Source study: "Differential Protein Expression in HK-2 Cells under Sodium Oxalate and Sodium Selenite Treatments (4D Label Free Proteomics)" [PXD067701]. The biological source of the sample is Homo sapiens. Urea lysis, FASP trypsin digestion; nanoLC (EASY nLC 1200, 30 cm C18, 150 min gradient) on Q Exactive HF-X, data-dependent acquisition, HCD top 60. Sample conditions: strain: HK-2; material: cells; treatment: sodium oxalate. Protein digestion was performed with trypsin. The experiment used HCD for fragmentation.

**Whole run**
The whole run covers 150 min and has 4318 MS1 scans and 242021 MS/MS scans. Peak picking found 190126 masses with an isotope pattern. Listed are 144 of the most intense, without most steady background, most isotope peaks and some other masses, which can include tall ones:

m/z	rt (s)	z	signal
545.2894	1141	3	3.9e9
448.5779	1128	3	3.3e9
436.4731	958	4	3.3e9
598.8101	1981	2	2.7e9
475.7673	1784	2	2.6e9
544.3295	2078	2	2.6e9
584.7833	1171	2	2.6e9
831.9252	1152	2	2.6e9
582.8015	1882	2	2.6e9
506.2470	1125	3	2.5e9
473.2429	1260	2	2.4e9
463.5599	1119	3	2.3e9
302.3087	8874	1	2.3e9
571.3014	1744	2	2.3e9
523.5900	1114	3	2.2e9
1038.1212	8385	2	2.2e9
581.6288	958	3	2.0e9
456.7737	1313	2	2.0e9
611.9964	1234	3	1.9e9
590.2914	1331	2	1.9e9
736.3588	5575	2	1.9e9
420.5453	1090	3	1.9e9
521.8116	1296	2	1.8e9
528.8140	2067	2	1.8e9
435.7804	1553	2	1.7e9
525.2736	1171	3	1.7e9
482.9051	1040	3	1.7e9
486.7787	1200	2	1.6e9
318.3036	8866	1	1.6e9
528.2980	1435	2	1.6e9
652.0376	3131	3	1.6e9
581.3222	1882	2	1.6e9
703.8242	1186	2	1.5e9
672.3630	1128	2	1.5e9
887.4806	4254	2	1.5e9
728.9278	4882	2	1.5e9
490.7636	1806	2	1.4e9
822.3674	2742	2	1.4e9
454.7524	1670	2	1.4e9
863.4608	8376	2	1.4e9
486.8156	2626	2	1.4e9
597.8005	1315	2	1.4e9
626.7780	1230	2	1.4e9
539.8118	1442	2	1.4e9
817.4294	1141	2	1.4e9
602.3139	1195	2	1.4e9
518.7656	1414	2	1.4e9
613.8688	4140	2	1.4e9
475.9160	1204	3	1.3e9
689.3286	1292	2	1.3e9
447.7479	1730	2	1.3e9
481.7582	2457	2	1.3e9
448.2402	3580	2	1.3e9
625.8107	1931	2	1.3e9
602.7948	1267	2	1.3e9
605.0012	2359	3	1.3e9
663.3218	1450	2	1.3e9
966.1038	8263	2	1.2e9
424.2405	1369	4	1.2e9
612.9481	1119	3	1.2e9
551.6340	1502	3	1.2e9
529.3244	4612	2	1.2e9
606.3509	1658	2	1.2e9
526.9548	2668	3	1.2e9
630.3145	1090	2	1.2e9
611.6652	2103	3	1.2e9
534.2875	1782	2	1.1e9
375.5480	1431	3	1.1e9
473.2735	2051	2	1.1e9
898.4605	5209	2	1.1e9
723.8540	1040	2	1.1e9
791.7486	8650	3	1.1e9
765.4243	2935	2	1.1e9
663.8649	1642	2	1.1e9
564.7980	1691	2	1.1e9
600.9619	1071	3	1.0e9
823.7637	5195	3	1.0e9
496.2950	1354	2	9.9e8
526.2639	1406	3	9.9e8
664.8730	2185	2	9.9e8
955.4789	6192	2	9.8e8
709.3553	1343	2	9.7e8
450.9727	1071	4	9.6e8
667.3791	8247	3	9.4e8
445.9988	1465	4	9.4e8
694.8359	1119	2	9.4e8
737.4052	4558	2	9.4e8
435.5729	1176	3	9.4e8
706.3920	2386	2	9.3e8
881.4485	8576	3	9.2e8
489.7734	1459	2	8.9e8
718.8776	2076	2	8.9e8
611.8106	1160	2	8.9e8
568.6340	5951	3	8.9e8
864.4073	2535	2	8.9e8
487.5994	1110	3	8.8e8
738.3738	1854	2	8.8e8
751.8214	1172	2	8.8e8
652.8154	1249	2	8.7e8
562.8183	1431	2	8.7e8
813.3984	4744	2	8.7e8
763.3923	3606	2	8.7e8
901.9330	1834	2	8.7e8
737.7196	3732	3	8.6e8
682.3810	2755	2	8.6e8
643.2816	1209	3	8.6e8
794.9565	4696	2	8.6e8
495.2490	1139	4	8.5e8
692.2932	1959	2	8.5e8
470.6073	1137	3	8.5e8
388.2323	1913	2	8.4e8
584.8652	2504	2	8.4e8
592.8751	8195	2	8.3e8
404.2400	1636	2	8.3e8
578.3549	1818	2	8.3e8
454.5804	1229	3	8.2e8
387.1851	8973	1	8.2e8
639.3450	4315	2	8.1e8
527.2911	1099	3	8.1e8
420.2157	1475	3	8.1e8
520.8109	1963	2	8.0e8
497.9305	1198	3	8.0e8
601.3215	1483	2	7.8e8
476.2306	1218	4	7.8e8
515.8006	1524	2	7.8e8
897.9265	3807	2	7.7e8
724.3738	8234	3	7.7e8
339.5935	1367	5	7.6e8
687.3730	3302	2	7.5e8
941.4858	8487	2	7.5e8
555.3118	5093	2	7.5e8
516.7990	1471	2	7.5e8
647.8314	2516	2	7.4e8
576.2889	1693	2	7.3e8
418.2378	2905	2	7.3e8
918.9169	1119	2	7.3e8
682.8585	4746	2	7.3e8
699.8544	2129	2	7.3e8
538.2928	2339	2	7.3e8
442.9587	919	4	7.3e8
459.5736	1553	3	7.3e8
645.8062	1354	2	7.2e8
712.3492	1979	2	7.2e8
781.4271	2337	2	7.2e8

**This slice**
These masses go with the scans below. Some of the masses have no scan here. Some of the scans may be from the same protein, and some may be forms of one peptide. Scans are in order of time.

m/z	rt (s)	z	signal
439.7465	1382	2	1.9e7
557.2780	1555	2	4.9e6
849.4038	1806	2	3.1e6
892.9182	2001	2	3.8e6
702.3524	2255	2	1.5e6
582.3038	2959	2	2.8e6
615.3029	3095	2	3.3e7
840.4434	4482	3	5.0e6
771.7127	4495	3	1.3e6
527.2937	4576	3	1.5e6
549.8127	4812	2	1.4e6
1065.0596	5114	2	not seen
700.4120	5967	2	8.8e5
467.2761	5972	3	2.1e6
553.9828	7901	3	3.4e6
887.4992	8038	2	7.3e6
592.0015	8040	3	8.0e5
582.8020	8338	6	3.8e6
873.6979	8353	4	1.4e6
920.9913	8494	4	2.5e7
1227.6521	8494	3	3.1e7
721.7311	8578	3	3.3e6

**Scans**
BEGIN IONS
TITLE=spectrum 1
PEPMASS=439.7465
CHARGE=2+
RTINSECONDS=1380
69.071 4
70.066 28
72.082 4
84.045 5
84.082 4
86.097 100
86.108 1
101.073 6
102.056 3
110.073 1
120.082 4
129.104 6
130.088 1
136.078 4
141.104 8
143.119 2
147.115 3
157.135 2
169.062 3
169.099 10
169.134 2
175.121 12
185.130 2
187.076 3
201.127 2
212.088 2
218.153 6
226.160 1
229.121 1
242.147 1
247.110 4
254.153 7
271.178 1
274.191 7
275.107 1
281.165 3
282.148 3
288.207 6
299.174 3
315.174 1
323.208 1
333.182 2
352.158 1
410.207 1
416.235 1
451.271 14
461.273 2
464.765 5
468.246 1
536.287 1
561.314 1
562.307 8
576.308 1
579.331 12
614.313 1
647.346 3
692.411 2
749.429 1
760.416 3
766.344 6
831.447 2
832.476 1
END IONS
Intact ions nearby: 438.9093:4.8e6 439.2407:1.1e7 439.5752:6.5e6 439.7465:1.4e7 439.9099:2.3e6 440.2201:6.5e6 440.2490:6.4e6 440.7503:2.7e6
Peak identities:
- imm(E-18), 84.045
- imm(L/I), 86.097
- imm(Q), 101.073
- a1, 102.056
- imm(Y), 136.078
- b2-18, 169.062
- y1, 175.121
- b2, 187.076
- y2-17, 271.178
- b3-18, 282.148
- y2, 288.207
- int. GIQ, 299.174
- b4-18, 410.207
- y3, 451.271
- y4-17, 562.307
- y4, 579.331
- y5, 692.411
- y6, 749.429
Best hit: EGIQYLR
Reliability: high, 99%
From: Small ribosomal subunit protein eS10 (RPS10, P46783)

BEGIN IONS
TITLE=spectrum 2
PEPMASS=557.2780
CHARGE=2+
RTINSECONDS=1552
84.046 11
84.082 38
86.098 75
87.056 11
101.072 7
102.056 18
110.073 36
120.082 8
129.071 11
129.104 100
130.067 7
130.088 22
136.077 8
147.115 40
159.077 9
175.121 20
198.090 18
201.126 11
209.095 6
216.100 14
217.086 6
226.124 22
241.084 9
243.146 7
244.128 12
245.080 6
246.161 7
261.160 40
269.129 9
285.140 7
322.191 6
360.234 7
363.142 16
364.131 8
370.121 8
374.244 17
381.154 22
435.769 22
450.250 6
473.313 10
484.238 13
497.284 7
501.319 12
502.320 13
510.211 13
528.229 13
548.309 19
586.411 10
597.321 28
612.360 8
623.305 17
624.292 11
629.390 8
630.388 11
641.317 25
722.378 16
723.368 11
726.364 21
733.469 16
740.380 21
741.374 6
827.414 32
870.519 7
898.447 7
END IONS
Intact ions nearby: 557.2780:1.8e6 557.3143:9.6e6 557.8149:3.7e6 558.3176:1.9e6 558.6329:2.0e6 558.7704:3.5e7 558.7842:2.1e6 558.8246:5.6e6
Peak identities:
- imm(E-18), 84.046
- a2, 101.072
- imm(E), 102.056
- imm(F), 120.082
- y1, 175.121
- b3-18, 198.090
- b3, 216.100
- b4-18, 269.129
- y2, 322.191
- y3, 450.250
- y8-18(2+), 484.238
- y4, 597.321
- y5, 726.364
- y6, 827.414
- y7, 898.447
Best hit: AGSATEFQFR
Reliability: high, 99%
From: Small ribosomal subunit protein eS10 (RPS10, P46783) (or a close relative)

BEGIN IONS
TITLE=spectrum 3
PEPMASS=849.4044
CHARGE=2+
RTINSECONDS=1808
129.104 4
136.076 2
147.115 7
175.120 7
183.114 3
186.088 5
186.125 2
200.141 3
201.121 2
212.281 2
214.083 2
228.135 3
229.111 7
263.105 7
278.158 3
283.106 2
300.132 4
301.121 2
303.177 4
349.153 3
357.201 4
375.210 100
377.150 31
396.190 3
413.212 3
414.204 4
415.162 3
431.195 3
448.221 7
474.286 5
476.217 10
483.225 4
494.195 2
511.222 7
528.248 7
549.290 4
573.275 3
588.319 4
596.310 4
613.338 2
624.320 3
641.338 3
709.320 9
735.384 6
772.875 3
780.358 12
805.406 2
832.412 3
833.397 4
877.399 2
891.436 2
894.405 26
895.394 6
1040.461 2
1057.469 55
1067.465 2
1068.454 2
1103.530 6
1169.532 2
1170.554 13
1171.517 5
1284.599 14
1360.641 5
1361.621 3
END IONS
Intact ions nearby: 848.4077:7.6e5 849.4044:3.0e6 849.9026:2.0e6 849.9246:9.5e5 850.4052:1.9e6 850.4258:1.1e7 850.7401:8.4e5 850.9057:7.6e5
Peak identities:
- imm(Y), 136.076
- y1, 175.120
- int. GQN, 300.132
- int. DGQ, 301.121
- int. YNA, 349.153
- b4-18, 396.190
- b4, 414.204
- int. DGQN, 415.162
- b5-17, 511.222
- b5, 528.248
- y4, 549.290
- a6, 613.338
- b6, 641.338
- y5, 709.320
- y6, 780.358
- y7, 894.405
- y8, 1057.469
- y9, 1170.554
- y10, 1284.599
Best hit: LDGQNIYNAC[Carbamidomethyl]C[Carbamidomethyl]TLR
Reliability: high, 99%
From: Polypyrimidine tract-binding protein 1 (PTBP1, P26599) (or a close relative)

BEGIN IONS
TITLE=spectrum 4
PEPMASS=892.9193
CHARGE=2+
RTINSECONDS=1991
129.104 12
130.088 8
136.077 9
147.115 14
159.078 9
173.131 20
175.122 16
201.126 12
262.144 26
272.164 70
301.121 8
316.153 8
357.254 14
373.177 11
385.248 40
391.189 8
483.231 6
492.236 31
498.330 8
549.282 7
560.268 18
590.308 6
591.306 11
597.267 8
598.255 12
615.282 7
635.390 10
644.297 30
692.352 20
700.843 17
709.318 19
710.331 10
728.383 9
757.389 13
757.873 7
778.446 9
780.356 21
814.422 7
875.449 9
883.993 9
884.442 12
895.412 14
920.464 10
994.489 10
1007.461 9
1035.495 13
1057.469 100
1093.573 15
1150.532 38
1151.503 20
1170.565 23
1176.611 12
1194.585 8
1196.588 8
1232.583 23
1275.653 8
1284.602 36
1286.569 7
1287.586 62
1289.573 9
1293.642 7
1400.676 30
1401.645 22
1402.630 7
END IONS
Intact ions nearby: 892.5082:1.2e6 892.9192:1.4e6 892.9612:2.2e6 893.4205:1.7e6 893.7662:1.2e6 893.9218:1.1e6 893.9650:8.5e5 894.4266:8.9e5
Relative to scan 3, this peptide measures about 87.03 Da heavier. The peaks in common include that scan's y1, y4, y5, y6, y8, y9 and y10. Shifted by that mass: scan 3's b5 to 615.282 (b6 here).
Peak identities:
- imm(Y), 136.077
- a2, 173.131
- y1, 175.122
- b2, 201.126
- b3, 316.153
- b4, 373.177
- b5-18, 483.231
- y4, 549.282
- b6-18, 597.267
- b6-17, 598.255
- b6, 615.282
- y5, 709.318
- y6, 780.356
- y8, 1057.469
- y9, 1170.565
- y10, 1284.602
Best hit: SLDGQNIYNAC[Carbamidomethyl]C[Carbamidomethyl]TLR
Reliability: high, 99%
From: Polypyrimidine tract-binding protein 1 (PTBP1, P26599)

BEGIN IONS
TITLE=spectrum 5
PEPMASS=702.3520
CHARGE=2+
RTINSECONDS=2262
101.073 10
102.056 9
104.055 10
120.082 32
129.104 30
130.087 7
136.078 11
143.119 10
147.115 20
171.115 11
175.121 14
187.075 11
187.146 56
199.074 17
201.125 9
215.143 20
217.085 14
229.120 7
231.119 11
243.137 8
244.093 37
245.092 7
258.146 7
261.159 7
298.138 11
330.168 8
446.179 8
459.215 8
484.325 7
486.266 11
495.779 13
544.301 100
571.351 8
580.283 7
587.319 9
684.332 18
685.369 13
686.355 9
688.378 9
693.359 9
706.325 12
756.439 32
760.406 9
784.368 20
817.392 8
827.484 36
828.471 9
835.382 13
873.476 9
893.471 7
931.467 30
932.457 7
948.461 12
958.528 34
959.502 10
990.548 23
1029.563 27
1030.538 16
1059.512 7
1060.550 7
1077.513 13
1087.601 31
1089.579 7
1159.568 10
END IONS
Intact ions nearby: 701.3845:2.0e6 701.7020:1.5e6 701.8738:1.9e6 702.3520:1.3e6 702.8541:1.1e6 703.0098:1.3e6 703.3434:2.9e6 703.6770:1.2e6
Peak identities:
- imm(Q), 101.073
- imm(M), 104.055
- y1, 175.121
- b2, 187.075
- b3, 244.093
- b5, 446.179
- y4, 484.325
- y5, 571.351
- y7, 756.439
- y8, 827.484
- y9, 958.528
- y10, 1029.563
Best hit: DAGMAMAGQSPVLR
Reliability: high, 99%
From: Polypyrimidine tract-binding protein 1 (PTBP1, P26599)

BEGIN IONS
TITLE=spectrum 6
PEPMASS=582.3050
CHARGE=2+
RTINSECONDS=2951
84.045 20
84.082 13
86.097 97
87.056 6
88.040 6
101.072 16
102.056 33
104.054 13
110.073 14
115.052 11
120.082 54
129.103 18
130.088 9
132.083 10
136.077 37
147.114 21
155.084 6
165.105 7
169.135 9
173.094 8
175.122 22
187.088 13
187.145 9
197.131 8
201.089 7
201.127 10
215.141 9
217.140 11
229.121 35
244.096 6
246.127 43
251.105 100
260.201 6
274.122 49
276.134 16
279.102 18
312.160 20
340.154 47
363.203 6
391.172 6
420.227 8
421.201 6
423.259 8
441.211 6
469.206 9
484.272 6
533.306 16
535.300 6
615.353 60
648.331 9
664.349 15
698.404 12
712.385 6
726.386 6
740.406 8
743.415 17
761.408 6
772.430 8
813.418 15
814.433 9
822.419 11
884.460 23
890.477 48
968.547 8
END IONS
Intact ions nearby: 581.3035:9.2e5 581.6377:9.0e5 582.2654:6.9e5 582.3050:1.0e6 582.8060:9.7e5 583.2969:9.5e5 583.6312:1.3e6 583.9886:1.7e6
Peak identities:
- imm(E-18), 84.045
- imm(L/I), 86.097
- imm(Q), 101.072
- imm(E), 102.056
- imm(F), 120.082
- y1, 175.122
- a2, 246.127
- b2, 274.122
- y6-18(2+), 363.203
- y5, 615.353
- y6-17, 726.386
- y6, 743.415
- y7, 890.477
Best hit: SWFQPTIER
Reliability: high, 98%
From: WD repeat-containing protein 43 (WDR43, Q15061)

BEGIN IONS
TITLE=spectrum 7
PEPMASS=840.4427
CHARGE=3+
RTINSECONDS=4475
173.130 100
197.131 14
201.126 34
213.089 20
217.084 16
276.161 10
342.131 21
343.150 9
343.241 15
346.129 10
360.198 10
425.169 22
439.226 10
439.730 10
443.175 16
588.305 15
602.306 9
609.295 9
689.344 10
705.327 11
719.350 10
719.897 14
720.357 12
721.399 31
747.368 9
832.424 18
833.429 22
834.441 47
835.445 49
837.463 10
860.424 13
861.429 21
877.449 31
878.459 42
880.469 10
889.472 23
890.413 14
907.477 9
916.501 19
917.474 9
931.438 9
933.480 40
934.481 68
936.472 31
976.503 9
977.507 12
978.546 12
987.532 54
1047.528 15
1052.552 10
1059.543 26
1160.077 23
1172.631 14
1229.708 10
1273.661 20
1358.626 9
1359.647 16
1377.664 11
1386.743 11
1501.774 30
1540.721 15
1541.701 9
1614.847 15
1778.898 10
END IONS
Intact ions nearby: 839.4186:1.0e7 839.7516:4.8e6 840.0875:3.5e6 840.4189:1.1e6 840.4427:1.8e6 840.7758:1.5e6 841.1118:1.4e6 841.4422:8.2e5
Peak identities:
- a2, 173.130
- b2, 201.126
- int. DEP, 342.131
- y3, 343.241
- int. TDE, 346.129
- int. PVYID, 588.305
- precursor-18(3+), 834.441
- y15-18(2+), 880.469
- y15(2+), 889.472
- y17(2+), 987.532
- y9, 1059.543
- y20(2+), 1160.077
- y10, 1172.631
- y11, 1273.661
- y12, 1386.743
- y13, 1501.774
- y14, 1614.847
Best hit: TVTDEPVYIDLTLSENKEEPVK
Reliability: fairly high, 90%
From: WD repeat-containing protein 43 (WDR43, Q15061)

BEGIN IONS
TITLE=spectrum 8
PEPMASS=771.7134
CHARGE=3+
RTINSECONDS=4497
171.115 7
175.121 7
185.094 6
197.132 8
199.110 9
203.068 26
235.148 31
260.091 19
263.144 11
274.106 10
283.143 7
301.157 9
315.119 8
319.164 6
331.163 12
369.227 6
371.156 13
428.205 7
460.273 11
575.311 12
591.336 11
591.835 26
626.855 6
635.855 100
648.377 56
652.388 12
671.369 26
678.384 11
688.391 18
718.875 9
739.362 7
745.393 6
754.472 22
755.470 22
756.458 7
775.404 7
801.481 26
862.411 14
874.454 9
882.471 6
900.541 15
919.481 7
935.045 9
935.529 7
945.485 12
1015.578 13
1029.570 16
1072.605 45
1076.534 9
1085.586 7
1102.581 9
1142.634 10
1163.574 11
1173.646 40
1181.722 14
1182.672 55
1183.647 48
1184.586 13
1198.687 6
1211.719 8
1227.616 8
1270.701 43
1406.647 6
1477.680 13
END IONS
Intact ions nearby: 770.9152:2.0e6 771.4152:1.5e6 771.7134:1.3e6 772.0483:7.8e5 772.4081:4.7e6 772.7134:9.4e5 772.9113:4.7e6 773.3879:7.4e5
Peak identities:
- a2, 235.148
- b2, 263.144
- y14(2+), 739.362
- y7, 745.393
- y8, 874.454
- y9, 945.485
- y10, 1076.534
- y11, 1163.574
- y13, 1406.647
- y14, 1477.680
Best hit: YVETMLVADQSMAEFHGSGLK
Reliability: fairly high, 90%
From: A disintegrin and metalloproteinase with thrombospondin motifs 1 (ADAMTS1, Q9UHI8)
Probable second peptide in the scan: SDAPTGDVLLDEALK (2+), giving b2 203.068, b3 274.106, y5 575.311, y6 688.391, y7 801.481, y9 1015.578, y10 1072.605, y11 1173.646, y12 1270.701

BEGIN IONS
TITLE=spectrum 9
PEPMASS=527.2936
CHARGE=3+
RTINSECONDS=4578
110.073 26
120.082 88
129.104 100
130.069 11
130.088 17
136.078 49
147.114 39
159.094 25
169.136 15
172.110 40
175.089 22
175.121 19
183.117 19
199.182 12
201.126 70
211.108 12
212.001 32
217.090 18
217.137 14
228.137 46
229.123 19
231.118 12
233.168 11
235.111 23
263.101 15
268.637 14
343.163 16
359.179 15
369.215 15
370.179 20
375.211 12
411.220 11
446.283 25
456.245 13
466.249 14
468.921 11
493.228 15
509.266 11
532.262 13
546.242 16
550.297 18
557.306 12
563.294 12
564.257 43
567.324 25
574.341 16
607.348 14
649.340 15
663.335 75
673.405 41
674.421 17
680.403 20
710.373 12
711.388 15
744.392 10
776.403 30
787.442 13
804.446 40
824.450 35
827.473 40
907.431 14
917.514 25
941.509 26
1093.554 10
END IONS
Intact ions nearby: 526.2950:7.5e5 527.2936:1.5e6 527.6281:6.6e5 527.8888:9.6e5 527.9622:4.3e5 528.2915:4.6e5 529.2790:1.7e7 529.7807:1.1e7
Peak identities:
- imm(H), 110.073
- y1-18, 129.104
- y1-17, 130.088
- y1, 147.114
- imm(W), 159.094
- int. MVQ, 359.179
- y3, 446.283
- b6-18, 546.242
- y4-17, 557.306
- b6, 564.257
- y4, 574.341
- y5, 673.405
- b8, 776.403
- y6, 804.446
- b9, 907.431
- y7, 917.514
Best hit: GHPNSAVLMVQWLK
Reliability: high, 99%
From: WD repeat-containing protein 43 (WDR43, Q15061)

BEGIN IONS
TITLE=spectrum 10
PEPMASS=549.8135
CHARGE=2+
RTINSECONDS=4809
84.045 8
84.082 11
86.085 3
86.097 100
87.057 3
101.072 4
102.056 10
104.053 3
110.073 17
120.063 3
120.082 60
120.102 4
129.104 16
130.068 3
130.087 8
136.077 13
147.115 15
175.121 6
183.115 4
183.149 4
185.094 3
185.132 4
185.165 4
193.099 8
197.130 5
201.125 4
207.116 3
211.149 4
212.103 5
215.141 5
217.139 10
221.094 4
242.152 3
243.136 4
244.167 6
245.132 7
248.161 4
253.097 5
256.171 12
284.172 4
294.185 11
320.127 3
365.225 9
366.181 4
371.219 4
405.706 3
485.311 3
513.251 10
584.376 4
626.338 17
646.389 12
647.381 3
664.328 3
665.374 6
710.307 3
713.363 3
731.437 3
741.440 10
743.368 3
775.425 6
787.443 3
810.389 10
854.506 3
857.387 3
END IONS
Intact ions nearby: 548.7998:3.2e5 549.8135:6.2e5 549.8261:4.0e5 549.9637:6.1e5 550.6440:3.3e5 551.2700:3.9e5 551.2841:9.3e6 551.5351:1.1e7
Peak identities:
- imm(Q-17), 84.045
- imm(K-17), 84.082
- imm(L/I), 86.097
- imm(Q), 101.072
- imm(F), 120.082
- y1-18, 129.104
- y1-17, 130.087
- imm(Y), 136.077
- y1, 147.115
- a2, 193.099
- b2, 221.094
- int. LQ, 242.152
- y2, 244.167
- y4, 485.311
- y5, 584.376
- y6, 731.437
Best hit: GYFFVLQPK
Reliability: low, 60%
From: A disintegrin and metalloproteinase with thrombospondin motifs 1 (ADAMTS1, Q9UHI8), if the peptide is right

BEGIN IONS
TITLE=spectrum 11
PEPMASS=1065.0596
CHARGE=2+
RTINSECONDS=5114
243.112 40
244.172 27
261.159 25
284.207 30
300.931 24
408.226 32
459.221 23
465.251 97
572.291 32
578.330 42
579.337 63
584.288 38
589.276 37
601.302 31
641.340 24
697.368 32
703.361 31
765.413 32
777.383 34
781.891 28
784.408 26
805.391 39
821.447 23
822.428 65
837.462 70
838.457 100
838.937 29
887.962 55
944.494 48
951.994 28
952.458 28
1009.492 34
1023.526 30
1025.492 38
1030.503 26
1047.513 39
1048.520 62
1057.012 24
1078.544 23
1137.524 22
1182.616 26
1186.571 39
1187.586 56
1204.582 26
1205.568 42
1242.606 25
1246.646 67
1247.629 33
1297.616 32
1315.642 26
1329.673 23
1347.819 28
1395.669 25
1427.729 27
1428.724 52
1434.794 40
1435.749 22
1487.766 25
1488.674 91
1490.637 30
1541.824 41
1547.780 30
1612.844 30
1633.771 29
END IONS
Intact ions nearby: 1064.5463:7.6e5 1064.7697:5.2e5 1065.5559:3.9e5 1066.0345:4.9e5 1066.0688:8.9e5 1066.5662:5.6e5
Peak identities:
- b2, 243.112
- b5, 589.276
- y6, 641.340
- y8, 837.462
- y10, 1023.526
- y12-17, 1297.616
- y13, 1427.729
Best hit: NQFQALLQYADPVSAQHAK
Reliability: fairly high, 90%
From: Polypyrimidine tract-binding protein 1 (PTBP1, P26599)

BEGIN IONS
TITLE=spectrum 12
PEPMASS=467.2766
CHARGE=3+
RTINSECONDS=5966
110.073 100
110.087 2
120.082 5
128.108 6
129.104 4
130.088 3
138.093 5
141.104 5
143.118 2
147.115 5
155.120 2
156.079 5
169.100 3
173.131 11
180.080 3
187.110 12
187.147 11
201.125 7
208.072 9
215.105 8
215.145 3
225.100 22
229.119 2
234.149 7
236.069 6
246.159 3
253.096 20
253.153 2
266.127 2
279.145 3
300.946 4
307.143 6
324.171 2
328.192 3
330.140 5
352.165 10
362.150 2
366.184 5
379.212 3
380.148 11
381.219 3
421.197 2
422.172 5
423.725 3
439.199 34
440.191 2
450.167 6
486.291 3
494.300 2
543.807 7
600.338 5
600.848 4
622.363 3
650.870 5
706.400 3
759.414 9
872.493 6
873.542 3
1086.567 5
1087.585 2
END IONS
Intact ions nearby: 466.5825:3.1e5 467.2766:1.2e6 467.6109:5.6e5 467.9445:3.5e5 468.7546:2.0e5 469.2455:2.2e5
Peak identities:
- imm(H), 110.073
- imm(F), 120.082
- y1-18, 129.104
- y1-17, 130.088
- y1, 147.115
- a2, 173.131
- int. DV-28, 187.110
- b2, 201.125
- int. DV, 215.105
- int. LD, 229.119
- y2, 234.149
- int. HQ, 266.127
- int. LDV, 328.192
- int. LHQ, 379.212
- y3, 381.219
- y8(2+), 486.291
- y4, 494.300
- y9(2+), 543.807
- y10(2+), 600.338
- y5, 622.363
- y11(2+), 650.870
- y6, 759.414
- y7, 872.493
Best hit: VTLDVLHQIFSK
Reliability: high, 99%
From: Polypyrimidine tract-binding protein 1 (PTBP1, P26599) (or a close relative)

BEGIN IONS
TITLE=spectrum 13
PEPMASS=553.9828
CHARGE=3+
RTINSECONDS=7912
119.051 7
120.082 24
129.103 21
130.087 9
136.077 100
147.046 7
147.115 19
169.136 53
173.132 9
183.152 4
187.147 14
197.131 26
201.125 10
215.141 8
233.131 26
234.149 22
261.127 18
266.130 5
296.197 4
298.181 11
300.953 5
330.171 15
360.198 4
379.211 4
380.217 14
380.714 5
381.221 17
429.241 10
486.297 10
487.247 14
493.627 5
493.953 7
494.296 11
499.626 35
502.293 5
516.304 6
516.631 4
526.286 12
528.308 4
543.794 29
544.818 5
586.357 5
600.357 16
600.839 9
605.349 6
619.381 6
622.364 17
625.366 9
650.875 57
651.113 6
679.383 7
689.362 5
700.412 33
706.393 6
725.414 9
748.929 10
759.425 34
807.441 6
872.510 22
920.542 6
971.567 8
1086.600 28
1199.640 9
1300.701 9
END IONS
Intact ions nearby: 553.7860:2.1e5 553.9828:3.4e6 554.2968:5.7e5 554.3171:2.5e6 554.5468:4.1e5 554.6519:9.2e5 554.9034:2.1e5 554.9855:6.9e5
Compared with scan 12, the neutral mass is about 260.12 Da heavier. The peaks in common include scan 12's y2, y3, y4, y5, y6, y7, y8(2+) and y11(2+).
Peak identities:
- imm(F), 120.082
- y1-18, 129.103
- y1-17, 130.087
- imm(Y), 136.077
- y1, 147.115
- int. PV-28, 169.136
- int. VT-28, 173.132
- int. TL-28, 187.147
- int. PV, 197.131
- int. VT, 201.125
- int. TL, 215.141
- a2, 233.131
- y2, 234.149
- b2, 261.127
- int. HQ, 266.130
- int. PVT, 298.181
- int. TLD, 330.171
- b3, 360.198
- int. LHQ, 379.211
- y6(2+), 380.217
- y3, 381.221
- int. VTLD, 429.241
- y8(2+), 486.297
- y4, 494.296
- y13(3+), 499.626
- int. HQIF, 526.286
- y10(2+), 600.357
- y5, 622.364
- int. PVTLDV, 625.366
- y11(2+), 650.875
- b6, 689.362
- y12(2+), 700.412
- y13(2+), 748.929
- y6, 759.425
- y7, 872.510
- y8, 971.567
- y9, 1086.600
Best hit: YPVTLDVLHQIFSK
Reliability: high, 99%
From: Polypyrimidine tract-binding protein 1 (PTBP1, P26599) (or a close relative)

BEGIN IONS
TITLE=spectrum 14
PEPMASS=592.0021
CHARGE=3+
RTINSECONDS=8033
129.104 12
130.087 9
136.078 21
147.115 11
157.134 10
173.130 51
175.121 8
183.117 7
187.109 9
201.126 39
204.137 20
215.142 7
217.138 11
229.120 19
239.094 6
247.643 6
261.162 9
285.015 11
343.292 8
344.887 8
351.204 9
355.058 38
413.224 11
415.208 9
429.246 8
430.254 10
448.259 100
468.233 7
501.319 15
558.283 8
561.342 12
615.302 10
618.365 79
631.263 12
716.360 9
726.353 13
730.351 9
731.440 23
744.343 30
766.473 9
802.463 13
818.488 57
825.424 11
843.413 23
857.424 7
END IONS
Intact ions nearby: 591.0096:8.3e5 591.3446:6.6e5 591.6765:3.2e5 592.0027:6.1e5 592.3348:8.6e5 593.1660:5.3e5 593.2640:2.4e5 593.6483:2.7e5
Peak identities:
- y1-18, 129.104
- y1-17, 130.087
- y1, 147.115
- y2-17, 187.109
- a2, 201.126
- y2, 204.137
- b2, 229.120
- y3, 351.204
- y4, 448.259
- b5, 558.283
- y5, 561.342
- b6, 615.302
- y6, 618.365
- y7, 731.440
- b7, 744.343
- y8, 818.488
- b8, 843.413
Best hit: IDVTEGEVISLGLPFGK
Reliability: high, 99%
From: Polypyrimidine tract-binding protein 1 (PTBP1, P26599)

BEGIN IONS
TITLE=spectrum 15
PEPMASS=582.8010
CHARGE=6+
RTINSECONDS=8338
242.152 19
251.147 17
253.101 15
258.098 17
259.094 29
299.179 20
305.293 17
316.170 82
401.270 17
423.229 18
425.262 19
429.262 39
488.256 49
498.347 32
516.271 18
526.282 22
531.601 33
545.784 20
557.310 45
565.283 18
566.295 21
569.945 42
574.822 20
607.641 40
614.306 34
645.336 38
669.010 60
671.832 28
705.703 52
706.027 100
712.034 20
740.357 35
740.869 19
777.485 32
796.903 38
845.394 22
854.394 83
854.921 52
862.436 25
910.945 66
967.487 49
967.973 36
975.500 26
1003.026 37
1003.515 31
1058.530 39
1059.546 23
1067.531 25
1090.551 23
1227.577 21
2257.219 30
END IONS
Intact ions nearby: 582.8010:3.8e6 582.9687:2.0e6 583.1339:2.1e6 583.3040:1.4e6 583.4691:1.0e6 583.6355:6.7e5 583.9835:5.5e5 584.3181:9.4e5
Peak identities:
- int. IQ, 242.152
- int. EE, 259.094
- b3, 316.170
- y3, 425.262
- y8(2+), 488.256
- y13(3+), 531.601
- b5, 557.310
- y14(3+), 569.945
- y15(3+), 607.641
- y10(2+), 614.306
- y16(3+), 645.336
- y17(3+), 669.010
- y12(2+), 740.357
- y13(2+), 796.903
- y7-17, 845.394
- y14(2+), 854.394
- y7, 862.436
- y15(2+), 910.945
- y16(2+), 967.487
- y8, 975.500
- y18-17(2+), 1058.530
- y9, 1090.551
- y10, 1227.577
Best hit: MALIQMGSVEEAVQALIDLHN[Deamidated]HDLGENHHLR
Reliability: fairly high, 85%
From: Polypyrimidine tract-binding protein 1 (PTBP1, P26599)

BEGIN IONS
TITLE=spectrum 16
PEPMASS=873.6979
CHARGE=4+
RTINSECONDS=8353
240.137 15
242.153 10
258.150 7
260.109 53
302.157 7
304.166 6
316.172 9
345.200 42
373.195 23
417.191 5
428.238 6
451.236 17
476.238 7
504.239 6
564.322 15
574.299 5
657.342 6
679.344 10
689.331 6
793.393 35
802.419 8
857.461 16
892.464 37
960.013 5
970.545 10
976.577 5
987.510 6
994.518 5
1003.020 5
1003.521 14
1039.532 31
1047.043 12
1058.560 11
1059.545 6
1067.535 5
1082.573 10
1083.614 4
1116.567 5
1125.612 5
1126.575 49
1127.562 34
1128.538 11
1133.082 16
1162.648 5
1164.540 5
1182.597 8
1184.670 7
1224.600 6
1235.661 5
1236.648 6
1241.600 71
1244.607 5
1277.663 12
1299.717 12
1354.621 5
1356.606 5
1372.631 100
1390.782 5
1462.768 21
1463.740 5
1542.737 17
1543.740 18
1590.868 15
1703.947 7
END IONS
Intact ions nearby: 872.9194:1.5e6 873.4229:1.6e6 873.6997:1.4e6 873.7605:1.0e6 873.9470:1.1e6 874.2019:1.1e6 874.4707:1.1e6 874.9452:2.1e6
Peak identities: none made
Best hit: not identified

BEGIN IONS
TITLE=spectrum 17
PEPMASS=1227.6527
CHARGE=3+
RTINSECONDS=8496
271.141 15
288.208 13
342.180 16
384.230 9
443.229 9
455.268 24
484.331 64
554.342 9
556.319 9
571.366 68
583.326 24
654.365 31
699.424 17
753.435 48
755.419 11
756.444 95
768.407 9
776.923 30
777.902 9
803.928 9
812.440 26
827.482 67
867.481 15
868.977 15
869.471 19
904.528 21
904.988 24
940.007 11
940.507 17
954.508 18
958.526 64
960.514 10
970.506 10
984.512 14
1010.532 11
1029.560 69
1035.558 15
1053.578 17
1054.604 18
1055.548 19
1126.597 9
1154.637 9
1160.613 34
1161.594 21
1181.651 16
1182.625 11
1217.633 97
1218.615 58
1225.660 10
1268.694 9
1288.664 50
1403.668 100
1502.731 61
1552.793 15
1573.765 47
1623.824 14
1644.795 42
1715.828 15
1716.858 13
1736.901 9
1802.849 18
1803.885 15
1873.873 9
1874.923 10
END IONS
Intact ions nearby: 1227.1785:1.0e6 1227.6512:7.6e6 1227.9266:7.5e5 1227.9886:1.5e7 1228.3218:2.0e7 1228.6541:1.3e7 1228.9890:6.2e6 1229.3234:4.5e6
Relative to scan 5, this peptide measures about 2277.25 Da heavier. The peaks in common include that scan's y4, y5, y7, y8, y9 and y10.
Peak identities:
- b3, 271.141
- y2, 288.208
- b4, 342.180
- int. QAAL, 384.230
- b5, 455.268
- y4, 484.331
- y5-17, 554.342
- y5, 571.366
- b6, 583.326
- b7, 654.365
- y6, 699.424
- b8, 753.435
- y7, 756.444
- y8, 827.482
- b9, 867.481
- y9-18, 940.507
- b10, 954.508
- y9, 958.526
- y10, 1029.560
- b11-18, 1035.558
- b11, 1053.578
- y11, 1160.613
- b12, 1181.651
- y12, 1217.633
- b13, 1268.694
- y13, 1288.664
- y14, 1403.668
- y15, 1502.731
- b16, 1552.793
- y16, 1573.765
- b17, 1623.824
- y17, 1644.795
- y18, 1715.828
- b18, 1736.901
Best hit: AQAALQAVNSVQSGNLALAASAAAVDAGMAMAGQSPVLR
Reliability: high, 99%
From: Polypyrimidine tract-binding protein 1 (PTBP1, P26599)

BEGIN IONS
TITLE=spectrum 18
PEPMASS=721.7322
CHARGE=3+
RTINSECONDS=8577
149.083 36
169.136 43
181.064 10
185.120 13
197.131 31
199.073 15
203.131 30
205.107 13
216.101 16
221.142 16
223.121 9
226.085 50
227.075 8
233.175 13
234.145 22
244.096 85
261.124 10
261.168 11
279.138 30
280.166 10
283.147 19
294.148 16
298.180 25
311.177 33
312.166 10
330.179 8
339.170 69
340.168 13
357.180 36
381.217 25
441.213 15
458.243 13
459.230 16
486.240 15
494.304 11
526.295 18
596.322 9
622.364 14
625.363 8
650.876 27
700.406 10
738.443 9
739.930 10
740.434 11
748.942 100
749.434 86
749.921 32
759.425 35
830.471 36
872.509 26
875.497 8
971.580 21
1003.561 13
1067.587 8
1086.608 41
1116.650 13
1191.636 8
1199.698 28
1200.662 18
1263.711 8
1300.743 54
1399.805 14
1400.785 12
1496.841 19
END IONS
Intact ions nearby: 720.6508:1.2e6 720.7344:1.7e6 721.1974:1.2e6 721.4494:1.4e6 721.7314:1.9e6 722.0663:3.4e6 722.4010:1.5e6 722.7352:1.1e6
Against scan 13, the neutral mass is about 503.25 Da heavier. Recurring here: that scan's y5, y6, y7, y8, y9, y11(2+), y12(2+) and y13(2+).
Peak identities:
- int. PV-28, 169.136
- int. PV, 197.131
- a2, 216.101
- b2-18, 226.085
- y2, 234.145
- b2, 244.096
- int. YP, 261.124
- int. PVT, 298.180
- b3-18, 339.170
- b3, 357.180
- y3, 381.217
- b4-18, 486.240
- y4, 494.304
- int. PVTLD, 526.295
- y5, 622.364
- int. PVTLDV, 625.363
- y11(2+), 650.876
- y12(2+), 700.406
- y13-18(2+), 739.930
- y13-18(2+) iso1, 740.434
- y13(2+), 748.942
- y6, 759.425
- y14(2+), 830.471
- y7, 872.509
- y8, 971.580
- y9, 1086.608
- y10, 1199.698
- y11, 1300.743
- y12, 1399.805
Best hit: ENLFYPVTLDVLHQIFSK
Reliability: high, 99%
From: Polypyrimidine tract-binding protein 1 (PTBP1, P26599)

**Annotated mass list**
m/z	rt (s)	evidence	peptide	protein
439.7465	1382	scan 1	EGIQYLR	RPS10
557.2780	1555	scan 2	AGSATEFQFR	RPS10 (or a close relative)
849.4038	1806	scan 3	LDGQNIYNAC[Carbamidomethyl]C[Carbamidomethyl]TLR	PTBP1 (or a close relative)
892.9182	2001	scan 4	SLDGQNIYNAC[Carbamidomethyl]C[Carbamidomethyl]TLR	PTBP1
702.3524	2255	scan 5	DAGMAMAGQSPVLR	PTBP1
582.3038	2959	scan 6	SWFQPTIER	WDR43
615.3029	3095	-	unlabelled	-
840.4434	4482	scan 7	TVTDEPVYIDLTLSENKEEPVK	WDR43
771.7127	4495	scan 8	YVETMLVADQSMAEFHGSGLK	ADAMTS1
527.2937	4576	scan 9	GHPNSAVLMVQWLK	WDR43
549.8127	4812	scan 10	GYFFVLQPK (uncertain)	ADAMTS1, if the peptide is right
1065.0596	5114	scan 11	NQFQALLQYADPVSAQHAK	PTBP1
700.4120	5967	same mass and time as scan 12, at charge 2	VTLDVLHQIFSK	PTBP1 (or a close relative)
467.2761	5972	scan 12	VTLDVLHQIFSK	PTBP1 (or a close relative)
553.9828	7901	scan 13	YPVTLDVLHQIFSK	PTBP1 (or a close relative)
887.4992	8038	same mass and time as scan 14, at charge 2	IDVTEGEVISLGLPFGK	PTBP1
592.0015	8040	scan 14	IDVTEGEVISLGLPFGK	PTBP1
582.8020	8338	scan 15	MALIQMGSVEEAVQALIDLHN[Deamidated]HDLGENHHLR	PTBP1
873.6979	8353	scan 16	unlabelled	-
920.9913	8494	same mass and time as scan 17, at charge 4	AQAALQAVNSVQSGNLALAASAAAVDAGMAMAGQSPVLR	PTBP1
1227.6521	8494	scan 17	AQAALQAVNSVQSGNLALAASAAAVDAGMAMAGQSPVLR	PTBP1
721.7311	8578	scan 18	ENLFYPVTLDVLHQIFSK	PTBP1

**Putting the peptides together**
- Scans 1 and 2: 2 peptides of Small ribosomal subunit protein eS10 (RPS10, P46783). These scans cover residues 74-80 and 144-153 of its 165 residues. 1 of the peptides could also come from a close relative.
- Scans 3, 4, 5, 11, 12, 13, 14, 15, 17 and 18: 10 peptides of Polypyrimidine tract-binding protein 1 (PTBP1, P26599). These scans cover residues 68-84, 147-185, 189-206, 220-238, 240-254 and 519-549 of its 557 residues. 3 of the peptides could also come from a close relative.
- Scans 6, 7 and 9: 3 peptides of WD repeat-containing protein 43 (WDR43, Q15061). These scans cover residues 265-286, 353-361 and 515-528 of its 677 residues.